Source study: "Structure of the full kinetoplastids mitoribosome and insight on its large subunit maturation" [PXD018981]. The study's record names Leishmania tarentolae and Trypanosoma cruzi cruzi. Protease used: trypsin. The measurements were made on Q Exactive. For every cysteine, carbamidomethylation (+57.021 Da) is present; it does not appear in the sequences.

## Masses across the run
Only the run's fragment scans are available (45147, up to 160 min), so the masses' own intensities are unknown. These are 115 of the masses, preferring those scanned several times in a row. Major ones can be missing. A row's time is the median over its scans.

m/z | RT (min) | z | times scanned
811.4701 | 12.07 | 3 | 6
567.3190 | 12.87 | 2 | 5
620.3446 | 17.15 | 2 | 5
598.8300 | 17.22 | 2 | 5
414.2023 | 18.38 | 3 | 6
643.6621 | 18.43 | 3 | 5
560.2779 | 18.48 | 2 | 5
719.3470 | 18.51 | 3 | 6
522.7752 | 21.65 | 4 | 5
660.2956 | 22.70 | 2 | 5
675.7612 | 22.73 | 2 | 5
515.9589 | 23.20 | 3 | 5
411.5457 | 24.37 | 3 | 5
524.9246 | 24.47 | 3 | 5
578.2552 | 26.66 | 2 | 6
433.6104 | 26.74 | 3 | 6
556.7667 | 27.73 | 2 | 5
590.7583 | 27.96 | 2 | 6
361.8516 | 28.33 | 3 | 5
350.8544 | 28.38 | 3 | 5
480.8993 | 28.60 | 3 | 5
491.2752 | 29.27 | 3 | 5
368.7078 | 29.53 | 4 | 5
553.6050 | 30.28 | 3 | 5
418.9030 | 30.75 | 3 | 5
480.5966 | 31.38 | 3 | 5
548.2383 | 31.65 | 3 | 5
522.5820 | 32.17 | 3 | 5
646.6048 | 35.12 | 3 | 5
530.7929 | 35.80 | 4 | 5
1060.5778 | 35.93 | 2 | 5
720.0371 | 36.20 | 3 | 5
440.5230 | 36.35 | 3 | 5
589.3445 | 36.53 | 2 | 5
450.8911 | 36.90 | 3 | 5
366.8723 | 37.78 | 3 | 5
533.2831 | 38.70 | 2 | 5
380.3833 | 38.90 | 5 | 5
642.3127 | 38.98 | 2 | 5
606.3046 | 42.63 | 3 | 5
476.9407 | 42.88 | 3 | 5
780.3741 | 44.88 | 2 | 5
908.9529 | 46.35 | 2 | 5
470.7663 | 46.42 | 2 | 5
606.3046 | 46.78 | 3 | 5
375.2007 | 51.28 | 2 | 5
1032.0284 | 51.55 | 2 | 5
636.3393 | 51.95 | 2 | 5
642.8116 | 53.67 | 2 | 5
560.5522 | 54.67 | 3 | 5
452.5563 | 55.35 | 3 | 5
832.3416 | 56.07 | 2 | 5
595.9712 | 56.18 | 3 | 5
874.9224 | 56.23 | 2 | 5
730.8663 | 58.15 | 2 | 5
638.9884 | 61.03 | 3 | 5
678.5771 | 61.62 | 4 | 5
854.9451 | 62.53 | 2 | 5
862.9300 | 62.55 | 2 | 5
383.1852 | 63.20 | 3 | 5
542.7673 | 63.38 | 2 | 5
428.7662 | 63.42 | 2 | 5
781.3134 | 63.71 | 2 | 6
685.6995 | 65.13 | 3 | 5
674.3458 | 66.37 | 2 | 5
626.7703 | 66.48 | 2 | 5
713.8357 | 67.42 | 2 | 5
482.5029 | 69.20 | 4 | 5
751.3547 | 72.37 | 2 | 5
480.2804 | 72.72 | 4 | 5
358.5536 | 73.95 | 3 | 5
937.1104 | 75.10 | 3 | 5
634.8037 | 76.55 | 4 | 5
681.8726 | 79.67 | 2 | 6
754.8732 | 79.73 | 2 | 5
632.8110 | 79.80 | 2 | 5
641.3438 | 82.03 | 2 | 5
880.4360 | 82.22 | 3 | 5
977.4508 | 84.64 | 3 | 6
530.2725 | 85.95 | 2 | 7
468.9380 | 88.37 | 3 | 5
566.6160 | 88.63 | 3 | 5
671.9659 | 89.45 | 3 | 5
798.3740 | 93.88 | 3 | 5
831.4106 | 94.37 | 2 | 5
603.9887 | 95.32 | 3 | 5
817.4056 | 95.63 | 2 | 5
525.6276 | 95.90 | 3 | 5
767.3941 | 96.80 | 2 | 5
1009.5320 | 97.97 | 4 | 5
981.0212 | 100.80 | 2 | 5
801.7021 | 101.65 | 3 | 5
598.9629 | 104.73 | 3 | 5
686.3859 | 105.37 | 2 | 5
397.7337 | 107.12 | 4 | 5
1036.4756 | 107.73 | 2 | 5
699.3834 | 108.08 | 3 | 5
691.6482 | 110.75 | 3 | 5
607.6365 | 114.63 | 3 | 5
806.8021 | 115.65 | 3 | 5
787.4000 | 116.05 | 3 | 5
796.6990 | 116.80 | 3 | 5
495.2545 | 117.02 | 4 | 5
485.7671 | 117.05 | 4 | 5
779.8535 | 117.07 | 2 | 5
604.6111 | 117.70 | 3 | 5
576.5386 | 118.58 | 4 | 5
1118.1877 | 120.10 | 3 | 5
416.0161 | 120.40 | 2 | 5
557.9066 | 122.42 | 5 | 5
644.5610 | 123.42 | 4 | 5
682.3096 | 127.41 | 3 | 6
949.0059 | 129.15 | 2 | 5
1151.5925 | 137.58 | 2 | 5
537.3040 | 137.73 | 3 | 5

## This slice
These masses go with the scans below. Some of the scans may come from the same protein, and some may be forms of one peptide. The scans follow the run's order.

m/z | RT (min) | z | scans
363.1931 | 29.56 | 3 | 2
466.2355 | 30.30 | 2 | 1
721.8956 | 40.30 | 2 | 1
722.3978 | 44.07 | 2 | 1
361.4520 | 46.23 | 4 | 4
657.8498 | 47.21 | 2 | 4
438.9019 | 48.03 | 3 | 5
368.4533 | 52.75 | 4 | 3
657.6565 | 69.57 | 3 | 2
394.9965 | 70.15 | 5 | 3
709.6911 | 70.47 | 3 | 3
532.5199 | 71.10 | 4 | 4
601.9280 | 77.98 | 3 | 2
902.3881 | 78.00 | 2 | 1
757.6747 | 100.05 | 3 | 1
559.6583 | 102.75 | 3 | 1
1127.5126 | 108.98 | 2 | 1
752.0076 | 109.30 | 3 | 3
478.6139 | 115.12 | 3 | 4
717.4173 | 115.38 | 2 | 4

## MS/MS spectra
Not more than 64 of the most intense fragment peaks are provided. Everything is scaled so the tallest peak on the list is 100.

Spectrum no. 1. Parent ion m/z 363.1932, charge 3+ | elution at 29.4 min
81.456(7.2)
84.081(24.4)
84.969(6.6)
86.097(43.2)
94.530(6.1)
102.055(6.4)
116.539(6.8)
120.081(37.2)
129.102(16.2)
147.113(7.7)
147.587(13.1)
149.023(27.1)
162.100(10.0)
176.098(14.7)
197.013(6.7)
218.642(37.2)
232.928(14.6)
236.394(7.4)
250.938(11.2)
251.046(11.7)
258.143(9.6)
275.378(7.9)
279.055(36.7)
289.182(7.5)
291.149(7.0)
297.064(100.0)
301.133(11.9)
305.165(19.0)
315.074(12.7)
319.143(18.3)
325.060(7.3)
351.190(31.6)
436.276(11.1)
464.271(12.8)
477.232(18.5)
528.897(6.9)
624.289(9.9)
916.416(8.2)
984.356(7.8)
Matched peaks:
ion	m/z
imm. K-NH3	84.081
imm. L/I	86.097
imm. E	102.055
imm. F	120.081
y1-H2O	129.102
y1	147.113
b2(2+)	147.587
b3(2+)	176.098
y2-H2O	258.143
b3	351.190
a4	436.276
b4	464.271
y4	477.232
y5	624.289
What it could be:
1. RHGIFSNEK - 0.99
From: Uncharacterized protein (ECC02_003325, A0A7J6YAK2, Trypanosoma cruzi)

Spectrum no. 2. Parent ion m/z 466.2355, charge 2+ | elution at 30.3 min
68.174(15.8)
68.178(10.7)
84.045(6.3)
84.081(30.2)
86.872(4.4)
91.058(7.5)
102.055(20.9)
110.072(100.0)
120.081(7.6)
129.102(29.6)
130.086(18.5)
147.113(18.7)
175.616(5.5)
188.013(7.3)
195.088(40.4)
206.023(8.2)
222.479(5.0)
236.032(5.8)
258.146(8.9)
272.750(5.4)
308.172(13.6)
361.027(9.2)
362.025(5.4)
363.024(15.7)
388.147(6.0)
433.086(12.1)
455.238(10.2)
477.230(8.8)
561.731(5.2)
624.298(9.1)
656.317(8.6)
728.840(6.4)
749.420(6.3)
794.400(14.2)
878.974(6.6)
Against scan 1, the neutral mass is about 156.10 Da lighter. The peaks in common include that scan's y1, y4 and y5. Moved by the same mass: that scan's b3 to 195.088 (b2 here), b4 to 308.172 (b3 here).
Matched peaks:
ion	m/z
imm. E-H2O	84.045
imm. K-NH3	84.081
imm. E	102.055
imm. H	110.072
imm. F	120.081
y1-H2O	129.102
y1-NH3	130.086
y1	147.113
b2	195.088
y2-H2O	258.146
b3	308.172
b4	455.238
y4	477.230
y5	624.298
b6	656.317
y7	794.400
What it could be:
1. HGIFSNEK - 0.99
From: Uncharacterized protein (ECC02_003325, A0A7J6YAK2, Trypanosoma cruzi)

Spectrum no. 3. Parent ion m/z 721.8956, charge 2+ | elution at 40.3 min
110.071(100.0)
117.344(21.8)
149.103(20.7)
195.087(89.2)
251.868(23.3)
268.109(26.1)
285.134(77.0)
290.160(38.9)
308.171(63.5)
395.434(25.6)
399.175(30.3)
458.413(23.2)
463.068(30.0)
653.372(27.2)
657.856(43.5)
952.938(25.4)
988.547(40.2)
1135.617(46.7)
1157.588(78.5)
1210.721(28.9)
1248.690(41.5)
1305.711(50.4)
Against scan 2, the neutral mass is about 511.32 Da heavier. Recurring here: that scan's b2 and b3. Shifted by that mass: that scan's y4 to 988.547 (y8 here), y5 to 1135.617 (y9 here), y7 to 1305.711 (y11 here).
Matched peaks:
ion	m/z
imm. H	110.071
b2	195.087
b3-H2O	290.160
b3	308.171
y11(2+)	653.372
y8	988.547
y9	1135.617
y10	1248.690
y11	1305.711
What it could be:
1. HGIFSNEKNIRK - 0.90
From: Uncharacterized protein (ECC02_003325, A0A7J6YAK2, Trypanosoma cruzi)

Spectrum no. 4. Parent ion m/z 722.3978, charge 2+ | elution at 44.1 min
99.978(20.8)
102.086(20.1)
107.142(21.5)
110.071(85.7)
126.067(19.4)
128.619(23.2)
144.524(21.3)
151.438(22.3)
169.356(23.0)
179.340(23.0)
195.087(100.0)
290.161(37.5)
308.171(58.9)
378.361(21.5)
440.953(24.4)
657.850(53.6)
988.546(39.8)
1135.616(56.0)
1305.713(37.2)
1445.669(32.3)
Matched peaks:
ion	m/z
imm. H	110.071
b2	195.087
b3-H2O	290.161
b3	308.171
y8	988.546
y9	1135.616
y11	1305.713
What it could be:
1. HGIFSNEKNIRK via the M+1 peak - 0.90
From: Uncharacterized protein (ECC02_003325, A0A7J6YAK2, Trypanosoma cruzi)

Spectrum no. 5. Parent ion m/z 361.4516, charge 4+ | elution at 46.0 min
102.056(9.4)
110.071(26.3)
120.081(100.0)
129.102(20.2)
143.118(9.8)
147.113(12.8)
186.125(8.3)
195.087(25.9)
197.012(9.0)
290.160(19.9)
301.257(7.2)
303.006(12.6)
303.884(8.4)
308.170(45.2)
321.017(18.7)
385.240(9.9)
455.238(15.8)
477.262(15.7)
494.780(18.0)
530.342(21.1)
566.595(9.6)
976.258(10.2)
Compared with scan 2, this peptide measures about 511.32 Da heavier. Shared peaks include that scan's b2, b3, b4 and y1.
Matched peaks:
ion	m/z
imm. E	102.056
imm. H	110.071
imm. F	120.081
y1-H2O	129.102
y1	147.113
b2	195.087
b3-H2O	290.160
b3	308.170
y6-H2O(2+)	385.240
b4	455.238
y8(2+)	494.780
y4	530.342
What it could be:
1. HGIFSNEKNIRK - 0.90
From: Uncharacterized protein (ECC02_003325, A0A7J6YAK2, Trypanosoma cruzi)

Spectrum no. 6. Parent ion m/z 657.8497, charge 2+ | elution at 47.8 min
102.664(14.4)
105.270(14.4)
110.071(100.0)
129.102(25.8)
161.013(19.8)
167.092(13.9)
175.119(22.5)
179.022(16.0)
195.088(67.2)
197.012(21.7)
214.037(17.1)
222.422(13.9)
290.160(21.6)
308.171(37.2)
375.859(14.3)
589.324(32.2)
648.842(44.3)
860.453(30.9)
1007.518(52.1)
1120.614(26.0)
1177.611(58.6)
Relative to scan 3, this peptide measures about 128.09 Da lighter. Recurring here: that scan's b2 and b3. Moved by the same mass, divided by the ion's charge: scan 3's y8 to 860.453 (y7 here), y9 to 1007.518 (y8 here), y10 to 1120.614 (y9 here), y11 to 1177.611 (y10 here), y11(2+) to 589.324 (y10(2+) here).
Matched peaks:
ion	m/z
imm. H	110.071
a2	167.092
y1	175.119
b2	195.088
b3-H2O	290.160
b3	308.171
y10(2+)	589.324
precursor-H2O(2+)	648.842
y7	860.453
y8	1007.518
y9	1120.614
y10	1177.611
What it could be:
1. HGIFSNEKNIR - 0.99
From: Uncharacterized protein (ECC02_003325, A0A7J6YAK2, Trypanosoma cruzi)

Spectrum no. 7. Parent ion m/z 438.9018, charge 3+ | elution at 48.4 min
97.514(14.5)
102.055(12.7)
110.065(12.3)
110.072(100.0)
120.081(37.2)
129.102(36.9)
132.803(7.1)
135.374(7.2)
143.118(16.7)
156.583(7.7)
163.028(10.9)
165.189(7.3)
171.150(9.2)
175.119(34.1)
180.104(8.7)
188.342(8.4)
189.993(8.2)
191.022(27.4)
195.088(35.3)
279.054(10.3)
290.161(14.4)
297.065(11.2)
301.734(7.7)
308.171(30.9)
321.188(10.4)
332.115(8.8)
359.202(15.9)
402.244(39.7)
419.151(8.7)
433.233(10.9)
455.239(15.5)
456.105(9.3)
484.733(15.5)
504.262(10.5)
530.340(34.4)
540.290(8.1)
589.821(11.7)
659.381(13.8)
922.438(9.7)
Same neutral mass as scan 6, at another charge. Recurring here: scan 6's b2, b3 and y1.
Matched peaks:
ion	m/z
imm. E	102.055
imm. H	110.072
imm. F	120.081
y1	175.119
b2	195.088
b3-H2O	290.161
b3	308.171
y5-H2O(2+)	321.188
y3	402.244
b4	455.239
y8(2+)	504.262
y4	530.340
y5	659.381
What it could be:
1. HGIFSNEKNIR - 0.99
From: Uncharacterized protein (ECC02_003325, A0A7J6YAK2, Trypanosoma cruzi)

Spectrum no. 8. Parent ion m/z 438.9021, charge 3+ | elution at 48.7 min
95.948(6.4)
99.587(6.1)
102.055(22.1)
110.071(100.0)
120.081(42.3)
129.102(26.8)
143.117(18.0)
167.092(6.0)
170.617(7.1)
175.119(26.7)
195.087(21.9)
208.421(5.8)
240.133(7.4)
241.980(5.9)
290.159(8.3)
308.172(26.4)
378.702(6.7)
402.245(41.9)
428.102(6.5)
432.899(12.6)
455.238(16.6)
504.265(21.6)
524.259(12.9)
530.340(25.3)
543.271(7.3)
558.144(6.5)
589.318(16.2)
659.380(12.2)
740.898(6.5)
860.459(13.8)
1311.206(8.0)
The same neutral mass as scan 6, at another charge. The peaks in common include scan 6's b2, b3, y1, y7 and y10(2+).
Matched peaks:
ion	m/z
imm. E	102.055
imm. H	110.071
imm. F	120.081
a2	167.092
y1	175.119
b2	195.087
b3-H2O	290.159
b3	308.172
y6-NH3(2+)	378.702
y3	402.245
precursor-H2O(3+)	432.899
b4	455.238
y8(2+)	504.265
b5-H2O	524.259
y4	530.340
y10(2+)	589.318
y5	659.380
y7	860.459
What it could be:
1. HGIFSNEKNIR - 0.99
From: Uncharacterized protein (ECC02_003325, A0A7J6YAK2, Trypanosoma cruzi)

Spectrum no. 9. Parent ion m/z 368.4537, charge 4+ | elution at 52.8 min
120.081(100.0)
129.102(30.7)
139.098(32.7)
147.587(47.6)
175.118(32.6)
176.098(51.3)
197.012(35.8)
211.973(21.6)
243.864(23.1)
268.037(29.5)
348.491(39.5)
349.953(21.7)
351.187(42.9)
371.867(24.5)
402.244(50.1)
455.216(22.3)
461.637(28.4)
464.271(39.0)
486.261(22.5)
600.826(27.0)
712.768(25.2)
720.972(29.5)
Compared with scan 6, the neutral mass is about 156.10 Da heavier. Recurring here: that scan's y1. Shifted by that mass: scan 6's b2 to 351.187 (b3 here), b3 to 464.271 (b4 here).
Matched peaks:
ion	m/z
imm. F	120.081
b2(2+)	147.587
y1	175.118
b3(2+)	176.098
b3	351.187
y3	402.244
b4	464.271
What it could be:
1. RHGIFSNEKNIR - 0.90
From: Uncharacterized protein (ECC02_003325, A0A7J6YAK2, Trypanosoma cruzi)

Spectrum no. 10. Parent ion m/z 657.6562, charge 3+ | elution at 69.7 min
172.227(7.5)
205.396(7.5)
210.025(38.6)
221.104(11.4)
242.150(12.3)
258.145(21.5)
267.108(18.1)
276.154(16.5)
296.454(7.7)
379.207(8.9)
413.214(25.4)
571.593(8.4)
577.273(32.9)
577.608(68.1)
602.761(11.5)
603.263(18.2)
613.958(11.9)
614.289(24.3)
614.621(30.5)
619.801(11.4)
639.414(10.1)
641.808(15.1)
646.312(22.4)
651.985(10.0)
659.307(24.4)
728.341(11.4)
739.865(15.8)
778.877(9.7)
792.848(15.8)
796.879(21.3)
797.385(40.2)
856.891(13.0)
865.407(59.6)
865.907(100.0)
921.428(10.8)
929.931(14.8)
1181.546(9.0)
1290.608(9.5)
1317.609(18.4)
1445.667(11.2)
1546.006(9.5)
Matched peaks:
ion	m/z
b2	242.150
y2-H2O	258.145
y2	276.154
b3	379.207
y3	413.214
y13(3+)	577.273
y13(3+) M+1	577.608
b10(2+)	641.808
precursor-NH3(3+)	651.985
y12(2+)	796.879
y12(2+) M+1	797.385
y13-NH3(2+)	856.891
y13(2+)	865.407
y13(2+) M+1	865.907
b11	1445.667
What it could be:
1. LQHDEMRQPFYIHEK - 0.90
From: Uncharacterized protein (ECC02_003325, A0A7J6YAK2, Trypanosoma cruzi)

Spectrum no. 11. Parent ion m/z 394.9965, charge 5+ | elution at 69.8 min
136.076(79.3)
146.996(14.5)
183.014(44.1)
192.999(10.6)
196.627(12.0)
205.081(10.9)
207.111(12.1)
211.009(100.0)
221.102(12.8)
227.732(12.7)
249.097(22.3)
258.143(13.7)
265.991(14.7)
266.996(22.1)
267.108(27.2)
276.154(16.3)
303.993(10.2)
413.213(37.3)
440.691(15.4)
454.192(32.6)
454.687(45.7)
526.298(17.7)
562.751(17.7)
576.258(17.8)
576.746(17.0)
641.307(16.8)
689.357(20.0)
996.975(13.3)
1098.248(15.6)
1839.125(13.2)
Matched peaks:
ion	m/z
imm. Y	136.076
y3(2+)	207.111
y2-H2O	258.143
y2	276.154
y3	413.213
y4	526.298
y5	689.357
What it could be:
1. LQHDEMRQPFYIHEK - 0.90
From: Uncharacterized protein (ECC02_003325, A0A7J6YAK2, Trypanosoma cruzi)

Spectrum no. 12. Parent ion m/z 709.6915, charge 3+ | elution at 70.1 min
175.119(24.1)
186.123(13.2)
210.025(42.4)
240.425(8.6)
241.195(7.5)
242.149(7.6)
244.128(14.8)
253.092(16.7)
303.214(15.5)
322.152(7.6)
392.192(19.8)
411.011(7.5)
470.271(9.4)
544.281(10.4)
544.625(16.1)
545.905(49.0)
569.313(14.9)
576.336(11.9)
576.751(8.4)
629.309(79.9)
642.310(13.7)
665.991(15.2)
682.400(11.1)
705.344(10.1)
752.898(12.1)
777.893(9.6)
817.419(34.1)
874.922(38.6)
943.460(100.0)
Against scan 10, the neutral mass is about 156.11 Da heavier. Shared peaks include scan 10's b2. Moved by the same mass, divided by the ion's charge: that scan's y3 to 569.313 (y4 here), y12(2+) to 874.922 (y13(2+) here), y13(2+) to 943.460 (y14(2+) here), y13(3+) to 629.309 (y14(3+) here).
Matched peaks:
ion	m/z
y1	175.119
b2	242.149
internal HD	253.092
y2	303.214
y4	569.313
y14(3+)	629.309
y5	682.400
y11(2+)	752.898
y12(2+)	817.419
y13(2+)	874.922
y14(2+)	943.460
What it could be:
1. LQHDEMRQPFYIHEKR - 0.99
From: Uncharacterized protein (ECC02_003325, A0A7J6YAK2, Trypanosoma cruzi)

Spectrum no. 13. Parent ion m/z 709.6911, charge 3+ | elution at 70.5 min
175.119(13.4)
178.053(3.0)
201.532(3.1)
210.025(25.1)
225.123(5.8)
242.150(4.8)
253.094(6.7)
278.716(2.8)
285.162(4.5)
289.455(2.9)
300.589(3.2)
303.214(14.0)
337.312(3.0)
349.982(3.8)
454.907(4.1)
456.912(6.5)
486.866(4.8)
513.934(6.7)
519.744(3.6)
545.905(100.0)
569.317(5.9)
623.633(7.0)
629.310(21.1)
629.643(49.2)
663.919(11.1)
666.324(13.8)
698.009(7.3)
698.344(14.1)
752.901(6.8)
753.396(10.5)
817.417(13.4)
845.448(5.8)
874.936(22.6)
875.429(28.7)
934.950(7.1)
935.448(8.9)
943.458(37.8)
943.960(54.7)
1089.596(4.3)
The same precursor as scan 12 and at about the same time. Recurring here: scan 12's y1, y2, y4, y11(2+), y12(2+), y13(2+), y14(2+) and y14(3+).
Matched peaks:
ion	m/z
y1	175.119
b2-NH3	225.123
b2	242.150
y4(2+)	285.162
y2	303.214
b8(2+)	519.744
y4	569.317
y14(3+)	629.310
y11(2+)	752.901
y11(2+) M+1	753.396
y12(2+)	817.417
y13(2+)	874.936
y13(2+) M+1	875.429
y14-NH3(2+)	934.950
y14-NH3(2+) M+1	935.448
y14(2+)	943.458
y14(2+) M+1	943.960
y8	1089.596
What it could be:
1. LQHDEMRQPFYIHEKR - 0.99
From: Uncharacterized protein (ECC02_003325, A0A7J6YAK2, Trypanosoma cruzi)

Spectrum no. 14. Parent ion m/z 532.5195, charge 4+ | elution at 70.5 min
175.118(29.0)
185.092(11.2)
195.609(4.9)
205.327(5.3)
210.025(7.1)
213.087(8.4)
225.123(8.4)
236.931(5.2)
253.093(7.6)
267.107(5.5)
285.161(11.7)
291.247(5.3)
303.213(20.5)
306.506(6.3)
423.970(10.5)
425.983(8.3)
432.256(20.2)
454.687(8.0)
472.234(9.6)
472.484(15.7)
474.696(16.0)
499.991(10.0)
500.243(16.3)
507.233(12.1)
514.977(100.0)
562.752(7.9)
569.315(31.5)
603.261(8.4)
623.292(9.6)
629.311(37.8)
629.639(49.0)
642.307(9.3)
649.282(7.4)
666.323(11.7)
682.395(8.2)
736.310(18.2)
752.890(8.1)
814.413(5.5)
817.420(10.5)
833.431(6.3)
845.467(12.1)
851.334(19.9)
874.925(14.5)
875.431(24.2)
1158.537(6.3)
Same neutral mass as scan 13, in a different charge state and at about the same time. Recurring here: scan 13's y1, y2, y4, y4(2+), y11(2+), y12(2+), y13(2+) and y14(3+).
Matched peaks:
ion	m/z
y1	175.118
b2-NH3	225.123
y4(2+)	285.161
y2	303.213
y3	432.256
y14(4+)	472.234
y14(4+) M+1	472.484
y4	569.315
y14(3+)	629.311
y14(3+) M+1	629.639
y5	682.395
b6-H2O	736.310
y11(2+)	752.890
y12(2+)	817.420
y6	845.467
y13(2+)	874.925
y13(2+) M+1	875.431
What it could be:
1. LQHDEMRQPFYIHEKR - 0.99
From: Uncharacterized protein (ECC02_003325, A0A7J6YAK2, Trypanosoma cruzi)

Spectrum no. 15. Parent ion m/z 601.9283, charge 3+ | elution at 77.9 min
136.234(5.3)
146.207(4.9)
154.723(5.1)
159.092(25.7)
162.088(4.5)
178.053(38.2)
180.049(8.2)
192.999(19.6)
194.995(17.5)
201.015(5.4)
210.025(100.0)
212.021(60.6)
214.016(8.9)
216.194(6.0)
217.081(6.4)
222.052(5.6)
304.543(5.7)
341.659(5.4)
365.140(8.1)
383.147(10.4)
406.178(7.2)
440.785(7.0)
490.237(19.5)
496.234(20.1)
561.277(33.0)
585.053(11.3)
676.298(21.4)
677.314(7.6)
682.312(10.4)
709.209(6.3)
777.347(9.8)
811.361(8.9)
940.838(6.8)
Matched peaks:
ion	m/z
imm. W	159.092
b5(2+)	341.659
b3-H2O	365.140
b3	383.147
b6(2+)	406.178
y4	490.237
b4	496.234
y5	561.277
y6	676.298
b5	682.312
y7	777.347
b6	811.361
What it could be:
1. HMNLWETDTDASNNR - 0.99
From: Uncharacterized protein (ECC02_003325, A0A7J6YAK2, Trypanosoma cruzi)

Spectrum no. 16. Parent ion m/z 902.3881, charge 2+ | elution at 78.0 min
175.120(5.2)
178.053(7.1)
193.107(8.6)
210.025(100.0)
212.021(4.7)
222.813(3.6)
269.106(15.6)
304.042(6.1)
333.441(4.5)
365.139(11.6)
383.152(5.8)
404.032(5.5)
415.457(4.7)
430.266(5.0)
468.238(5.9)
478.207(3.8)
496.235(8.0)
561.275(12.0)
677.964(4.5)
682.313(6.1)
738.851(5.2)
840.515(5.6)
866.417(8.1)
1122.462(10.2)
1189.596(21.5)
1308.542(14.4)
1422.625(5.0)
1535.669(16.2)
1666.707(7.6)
The same neutral mass as scan 15, at another charge and at about the same time. The peaks in common include scan 15's b3, b4, b5 and y5.
Matched peaks:
ion	m/z
y1	175.120
b2	269.106
b3-H2O	365.139
b3	383.152
a4	468.238
b4	496.235
y5	561.275
b5	682.313
y10	1122.462
y11	1308.542
y13	1535.669
y14	1666.707
What it could be:
1. HMNLWETDTDASNNR - 0.99
From: Uncharacterized protein (ECC02_003325, A0A7J6YAK2, Trypanosoma cruzi)

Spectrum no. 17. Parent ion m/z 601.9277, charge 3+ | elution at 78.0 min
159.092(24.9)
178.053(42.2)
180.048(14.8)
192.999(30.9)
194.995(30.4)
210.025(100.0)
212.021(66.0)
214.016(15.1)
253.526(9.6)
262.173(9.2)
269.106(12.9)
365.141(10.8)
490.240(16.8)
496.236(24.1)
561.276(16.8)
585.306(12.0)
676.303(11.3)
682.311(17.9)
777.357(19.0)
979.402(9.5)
The same neutral mass as scan 16, in a different charge state and at about the same time. Recurring here: that scan's b2, b4, b5 and y5.
Matched peaks:
ion	m/z
imm. W	159.092
b2	269.106
b3-H2O	365.141
y4	490.240
b4	496.236
y5	561.276
y6	676.303
b5	682.311
y7	777.357
What it could be:
1. HMNLWETDTDASNNR - 0.99
From: Uncharacterized protein (ECC02_003325, A0A7J6YAK2, Trypanosoma cruzi)

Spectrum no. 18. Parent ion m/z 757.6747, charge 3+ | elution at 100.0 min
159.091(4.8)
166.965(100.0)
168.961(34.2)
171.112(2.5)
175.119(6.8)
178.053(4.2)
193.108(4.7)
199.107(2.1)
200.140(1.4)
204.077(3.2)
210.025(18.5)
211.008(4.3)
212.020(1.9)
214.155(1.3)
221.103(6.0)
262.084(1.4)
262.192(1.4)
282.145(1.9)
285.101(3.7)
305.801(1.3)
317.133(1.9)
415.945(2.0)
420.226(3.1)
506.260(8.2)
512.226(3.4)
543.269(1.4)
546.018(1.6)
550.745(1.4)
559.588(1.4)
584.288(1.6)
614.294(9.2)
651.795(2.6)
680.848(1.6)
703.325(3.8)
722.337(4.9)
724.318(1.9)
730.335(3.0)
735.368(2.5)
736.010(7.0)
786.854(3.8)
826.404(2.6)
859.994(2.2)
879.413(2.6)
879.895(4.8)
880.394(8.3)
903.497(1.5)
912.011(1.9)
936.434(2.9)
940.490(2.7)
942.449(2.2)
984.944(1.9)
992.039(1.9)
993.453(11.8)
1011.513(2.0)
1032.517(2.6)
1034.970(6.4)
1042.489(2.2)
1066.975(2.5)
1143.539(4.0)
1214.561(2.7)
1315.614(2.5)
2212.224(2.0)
Matched peaks:
ion	m/z
imm. W	159.091
y1	175.119
b2-CH4SO	221.103
b2	285.101
y8(2+)	506.260
b4	512.226
y10(2+)	614.294
y12(2+)	722.337
precursor-CH4SO(3+)	736.010
y13(2+)	786.854
y14(2+)	879.895
y14(2+) M+1	880.394
y15(2+)	936.434
y7	940.490
y16-NH3(2+)	984.944
y16(2+)	993.453
y8	1011.513
y17-CH4SO(2+)	1034.970
y17(2+)	1066.975
What it could be:
1. HM(ox)NLWETDTDASNNRFFR via the M+1 peak - 0.99
From: Uncharacterized protein (ECC02_003325, A0A7J6YAK2, Trypanosoma cruzi)

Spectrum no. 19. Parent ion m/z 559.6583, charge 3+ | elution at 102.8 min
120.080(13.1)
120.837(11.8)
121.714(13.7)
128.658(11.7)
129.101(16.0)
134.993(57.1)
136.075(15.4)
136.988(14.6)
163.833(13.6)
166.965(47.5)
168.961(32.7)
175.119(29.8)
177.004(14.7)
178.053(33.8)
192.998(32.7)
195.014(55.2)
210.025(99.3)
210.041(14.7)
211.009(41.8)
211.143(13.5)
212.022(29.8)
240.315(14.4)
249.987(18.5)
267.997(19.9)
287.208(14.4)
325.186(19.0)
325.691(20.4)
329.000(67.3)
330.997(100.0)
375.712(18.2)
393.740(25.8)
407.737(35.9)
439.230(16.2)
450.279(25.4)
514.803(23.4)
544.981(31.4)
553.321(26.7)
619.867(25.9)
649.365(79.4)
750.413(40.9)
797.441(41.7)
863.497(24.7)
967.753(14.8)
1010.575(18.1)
Matched peaks:
ion	m/z
imm. F	120.080
imm. Y	136.075
y1	175.119
y5(2+)	325.186
b6-NH3(2+)	325.691
y6(2+)	375.712
b7(2+)	407.737
y3	439.230
b9(2+)	514.803
b5-NH3	553.321
b11(2+)	619.867
y5	649.365
y6	750.413
b7-NH3	797.441
y7	863.497
What it could be:
1. SRRGLPFITPLYTR - 0.90
From: Uncharacterized protein (ECC02_003325, A0A7J6YAK2, Trypanosoma cruzi)

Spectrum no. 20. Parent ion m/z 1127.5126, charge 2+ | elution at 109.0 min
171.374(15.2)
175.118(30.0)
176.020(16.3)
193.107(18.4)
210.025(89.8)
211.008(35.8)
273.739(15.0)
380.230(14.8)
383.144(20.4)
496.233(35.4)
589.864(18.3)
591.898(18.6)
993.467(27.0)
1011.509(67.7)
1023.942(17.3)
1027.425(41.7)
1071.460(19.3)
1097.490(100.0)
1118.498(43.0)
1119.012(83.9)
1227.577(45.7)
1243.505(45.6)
Against scan 15, this peptide measures about 450.25 Da heavier. Recurring here: that scan's b3 and b4. Moved by the same mass: that scan's y5 to 1011.509 (y8 here), y7 to 1227.577 (y10 here).
Matched peaks:
ion	m/z
y1	175.118
b3	383.144
b4	496.233
y16(2+)	993.467
y8	1011.509
b8	1027.425
precursor-H2O(2+)	1118.498
y10	1227.577
b10	1243.505
What it could be:
1. HMNLWETDTDASNNRFFR - 0.90
From: Uncharacterized protein (ECC02_003325, A0A7J6YAK2, Trypanosoma cruzi)

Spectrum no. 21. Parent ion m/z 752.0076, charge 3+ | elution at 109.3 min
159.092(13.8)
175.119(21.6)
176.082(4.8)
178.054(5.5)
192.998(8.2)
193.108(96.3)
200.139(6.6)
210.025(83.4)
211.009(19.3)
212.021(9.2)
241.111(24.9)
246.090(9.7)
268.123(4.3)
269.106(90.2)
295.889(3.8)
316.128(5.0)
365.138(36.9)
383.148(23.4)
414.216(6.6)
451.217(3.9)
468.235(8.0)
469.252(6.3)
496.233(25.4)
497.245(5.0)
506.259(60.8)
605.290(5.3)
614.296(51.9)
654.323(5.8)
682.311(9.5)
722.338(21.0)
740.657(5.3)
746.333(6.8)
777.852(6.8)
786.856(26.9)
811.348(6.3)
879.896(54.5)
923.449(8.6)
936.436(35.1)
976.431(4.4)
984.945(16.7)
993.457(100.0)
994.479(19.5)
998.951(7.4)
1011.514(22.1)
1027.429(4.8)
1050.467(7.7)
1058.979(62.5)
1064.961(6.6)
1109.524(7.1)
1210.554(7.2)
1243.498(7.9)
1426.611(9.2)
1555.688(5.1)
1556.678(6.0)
The same neutral mass as scan 20, at another charge and at about the same time. Shared peaks include scan 20's b3, b4, b8, b10, y1, y8 and y16(2+).
Matched peaks:
ion	m/z
imm. W	159.092
y1	175.119
a2	241.111
internal MN	246.090
b2	269.106
internal WE	316.128
b3-H2O	365.138
b3	383.148
internal NLW	414.216
a4	468.235
y3	469.252
b4	496.233
y8(2+)	506.259
y10-H2O(2+)	605.290
y10(2+)	614.296
b5	682.311
y12(2+)	722.338
precursor-NH3(3+)	746.333
y13-H2O(2+)	777.852
y13(2+)	786.856
b6	811.348
y14(2+)	879.896
y7-NH3	923.449
y15(2+)	936.436
y16-NH3(2+)	984.945
y16(2+)	993.457
y8-NH3	994.479
y8	1011.514
b8	1027.429
y17-NH3(2+)	1050.467
y17(2+)	1058.979
y10-NH3	1210.554
b10	1243.498
y13-NH3	1555.688
What it could be:
1. HMNLWETDTDASNNRFFR - 0.99
From: Uncharacterized protein (ECC02_003325, A0A7J6YAK2, Trypanosoma cruzi)

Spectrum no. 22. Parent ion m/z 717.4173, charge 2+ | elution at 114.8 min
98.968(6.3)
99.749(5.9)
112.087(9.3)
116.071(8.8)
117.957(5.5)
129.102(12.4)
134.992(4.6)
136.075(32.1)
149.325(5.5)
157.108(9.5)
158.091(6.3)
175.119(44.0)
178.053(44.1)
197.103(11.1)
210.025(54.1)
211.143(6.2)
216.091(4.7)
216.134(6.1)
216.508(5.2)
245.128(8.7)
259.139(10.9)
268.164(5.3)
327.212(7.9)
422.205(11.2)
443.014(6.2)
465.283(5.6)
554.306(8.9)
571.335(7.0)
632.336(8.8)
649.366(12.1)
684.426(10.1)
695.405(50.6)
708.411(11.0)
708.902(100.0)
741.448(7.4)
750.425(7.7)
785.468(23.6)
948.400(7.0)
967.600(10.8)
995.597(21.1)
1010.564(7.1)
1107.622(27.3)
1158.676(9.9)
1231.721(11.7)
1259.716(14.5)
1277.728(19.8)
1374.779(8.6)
Against scan 19, the neutral mass is about 243.13 Da lighter. Shared peaks include scan 19's y1, y5 and y6.
Matched peaks:
ion	m/z
imm. R-NH3	112.087
imm. Y	136.075
y1-H2O	157.108
y1-NH3	158.091
y1	175.119
b2-NH3	197.103
internal LP	211.143
internal PF	245.128
y2-NH3	259.139
internal GLP	268.164
b3	327.212
y3-NH3	422.205
y9(2+)	554.306
b5	571.335
y5-NH3	632.336
y5	649.366
b6	684.426
precursor-H2O(2+)	708.411
precursor-NH3(2+)	708.902
y6	750.425
b7	785.468
b9	995.597
y8	1010.564
y9	1107.622
b10	1158.676
a11	1231.721
b11	1259.716
y11	1277.728
What it could be:
1. RGLPFITPLYTR - 0.99
From: Uncharacterized protein (ECC02_003325, A0A7J6YAK2, Trypanosoma cruzi)

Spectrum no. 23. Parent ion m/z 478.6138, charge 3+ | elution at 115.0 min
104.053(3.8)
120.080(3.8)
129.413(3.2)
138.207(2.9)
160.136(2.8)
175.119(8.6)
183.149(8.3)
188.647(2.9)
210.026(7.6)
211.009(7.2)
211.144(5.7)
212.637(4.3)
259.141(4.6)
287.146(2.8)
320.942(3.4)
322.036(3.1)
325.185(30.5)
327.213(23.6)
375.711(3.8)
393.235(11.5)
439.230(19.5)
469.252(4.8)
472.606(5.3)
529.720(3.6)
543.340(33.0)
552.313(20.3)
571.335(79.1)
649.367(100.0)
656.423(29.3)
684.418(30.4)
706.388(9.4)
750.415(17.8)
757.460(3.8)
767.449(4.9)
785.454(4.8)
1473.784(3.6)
Same neutral mass as scan 22, at another charge and at about the same time. The peaks in common include that scan's b3, b5, b6, y1, y5 and y6.
Matched peaks:
ion	m/z
imm. F	120.080
y1	175.119
internal LP-CO	183.149
internal LP	211.144
b4(2+)	212.637
y2-NH3	259.141
y5(2+)	325.185
b3	327.213
y6(2+)	375.711
b7(2+)	393.235
y3	439.230
precursor-H2O(3+)	472.606
a5	543.340
y4	552.313
b5	571.335
y5	649.367
a6	656.423
b6	684.418
y6	750.415
b7-H2O	767.449
What it could be:
1. RGLPFITPLYTR - 0.99
From: Uncharacterized protein (ECC02_003325, A0A7J6YAK2, Trypanosoma cruzi)

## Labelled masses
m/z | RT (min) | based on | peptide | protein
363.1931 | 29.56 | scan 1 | RHGIFSNEK | Uncharacterized protein (A0A7J6YAK2)
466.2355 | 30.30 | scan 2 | HGIFSNEK | Uncharacterized protein (A0A7J6YAK2)
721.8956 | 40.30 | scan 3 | HGIFSNEKNIRK | Uncharacterized protein (A0A7J6YAK2)
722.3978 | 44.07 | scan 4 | HGIFSNEKNIRK via the M+1 peak | Uncharacterized protein (A0A7J6YAK2)
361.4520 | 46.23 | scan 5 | HGIFSNEKNIRK | Uncharacterized protein (A0A7J6YAK2)
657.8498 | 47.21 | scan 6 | HGIFSNEKNIR | Uncharacterized protein (A0A7J6YAK2)
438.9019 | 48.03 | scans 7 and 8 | HGIFSNEKNIR | Uncharacterized protein (A0A7J6YAK2)
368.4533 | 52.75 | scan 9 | RHGIFSNEKNIR | Uncharacterized protein (A0A7J6YAK2)
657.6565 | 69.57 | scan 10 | LQHDEMRQPFYIHEK | Uncharacterized protein (A0A7J6YAK2)
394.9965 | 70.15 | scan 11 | LQHDEMRQPFYIHEK | Uncharacterized protein (A0A7J6YAK2)
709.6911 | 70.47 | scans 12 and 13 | LQHDEMRQPFYIHEKR | Uncharacterized protein (A0A7J6YAK2)
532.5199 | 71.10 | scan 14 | LQHDEMRQPFYIHEKR | Uncharacterized protein (A0A7J6YAK2)
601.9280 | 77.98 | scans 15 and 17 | HMNLWETDTDASNNR | Uncharacterized protein (A0A7J6YAK2)
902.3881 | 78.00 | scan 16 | HMNLWETDTDASNNR | Uncharacterized protein (A0A7J6YAK2)
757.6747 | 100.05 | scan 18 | HM(ox)NLWETDTDASNNRFFR via the M+1 peak | Uncharacterized protein (A0A7J6YAK2)
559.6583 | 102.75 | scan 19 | SRRGLPFITPLYTR | Uncharacterized protein (A0A7J6YAK2)
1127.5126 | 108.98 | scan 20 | HMNLWETDTDASNNRFFR | Uncharacterized protein (A0A7J6YAK2)
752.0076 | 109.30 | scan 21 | HMNLWETDTDASNNRFFR | Uncharacterized protein (A0A7J6YAK2)
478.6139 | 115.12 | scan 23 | RGLPFITPLYTR | Uncharacterized protein (A0A7J6YAK2)
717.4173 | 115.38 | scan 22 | RGLPFITPLYTR | Uncharacterized protein (A0A7J6YAK2)

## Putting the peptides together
- Scans 1, 2, 3, 4, 5, 6, 7, 8, 9, 10, 11, 12, 13, 14, 15, 16, 17, 18, 19, 20, 21, 22 and 23: 11 peptides of Uncharacterized protein (ECC02_003325, A0A7J6YAK2, Trypanosoma cruzi). These scans cover residues 96-155 of its 1827 residues.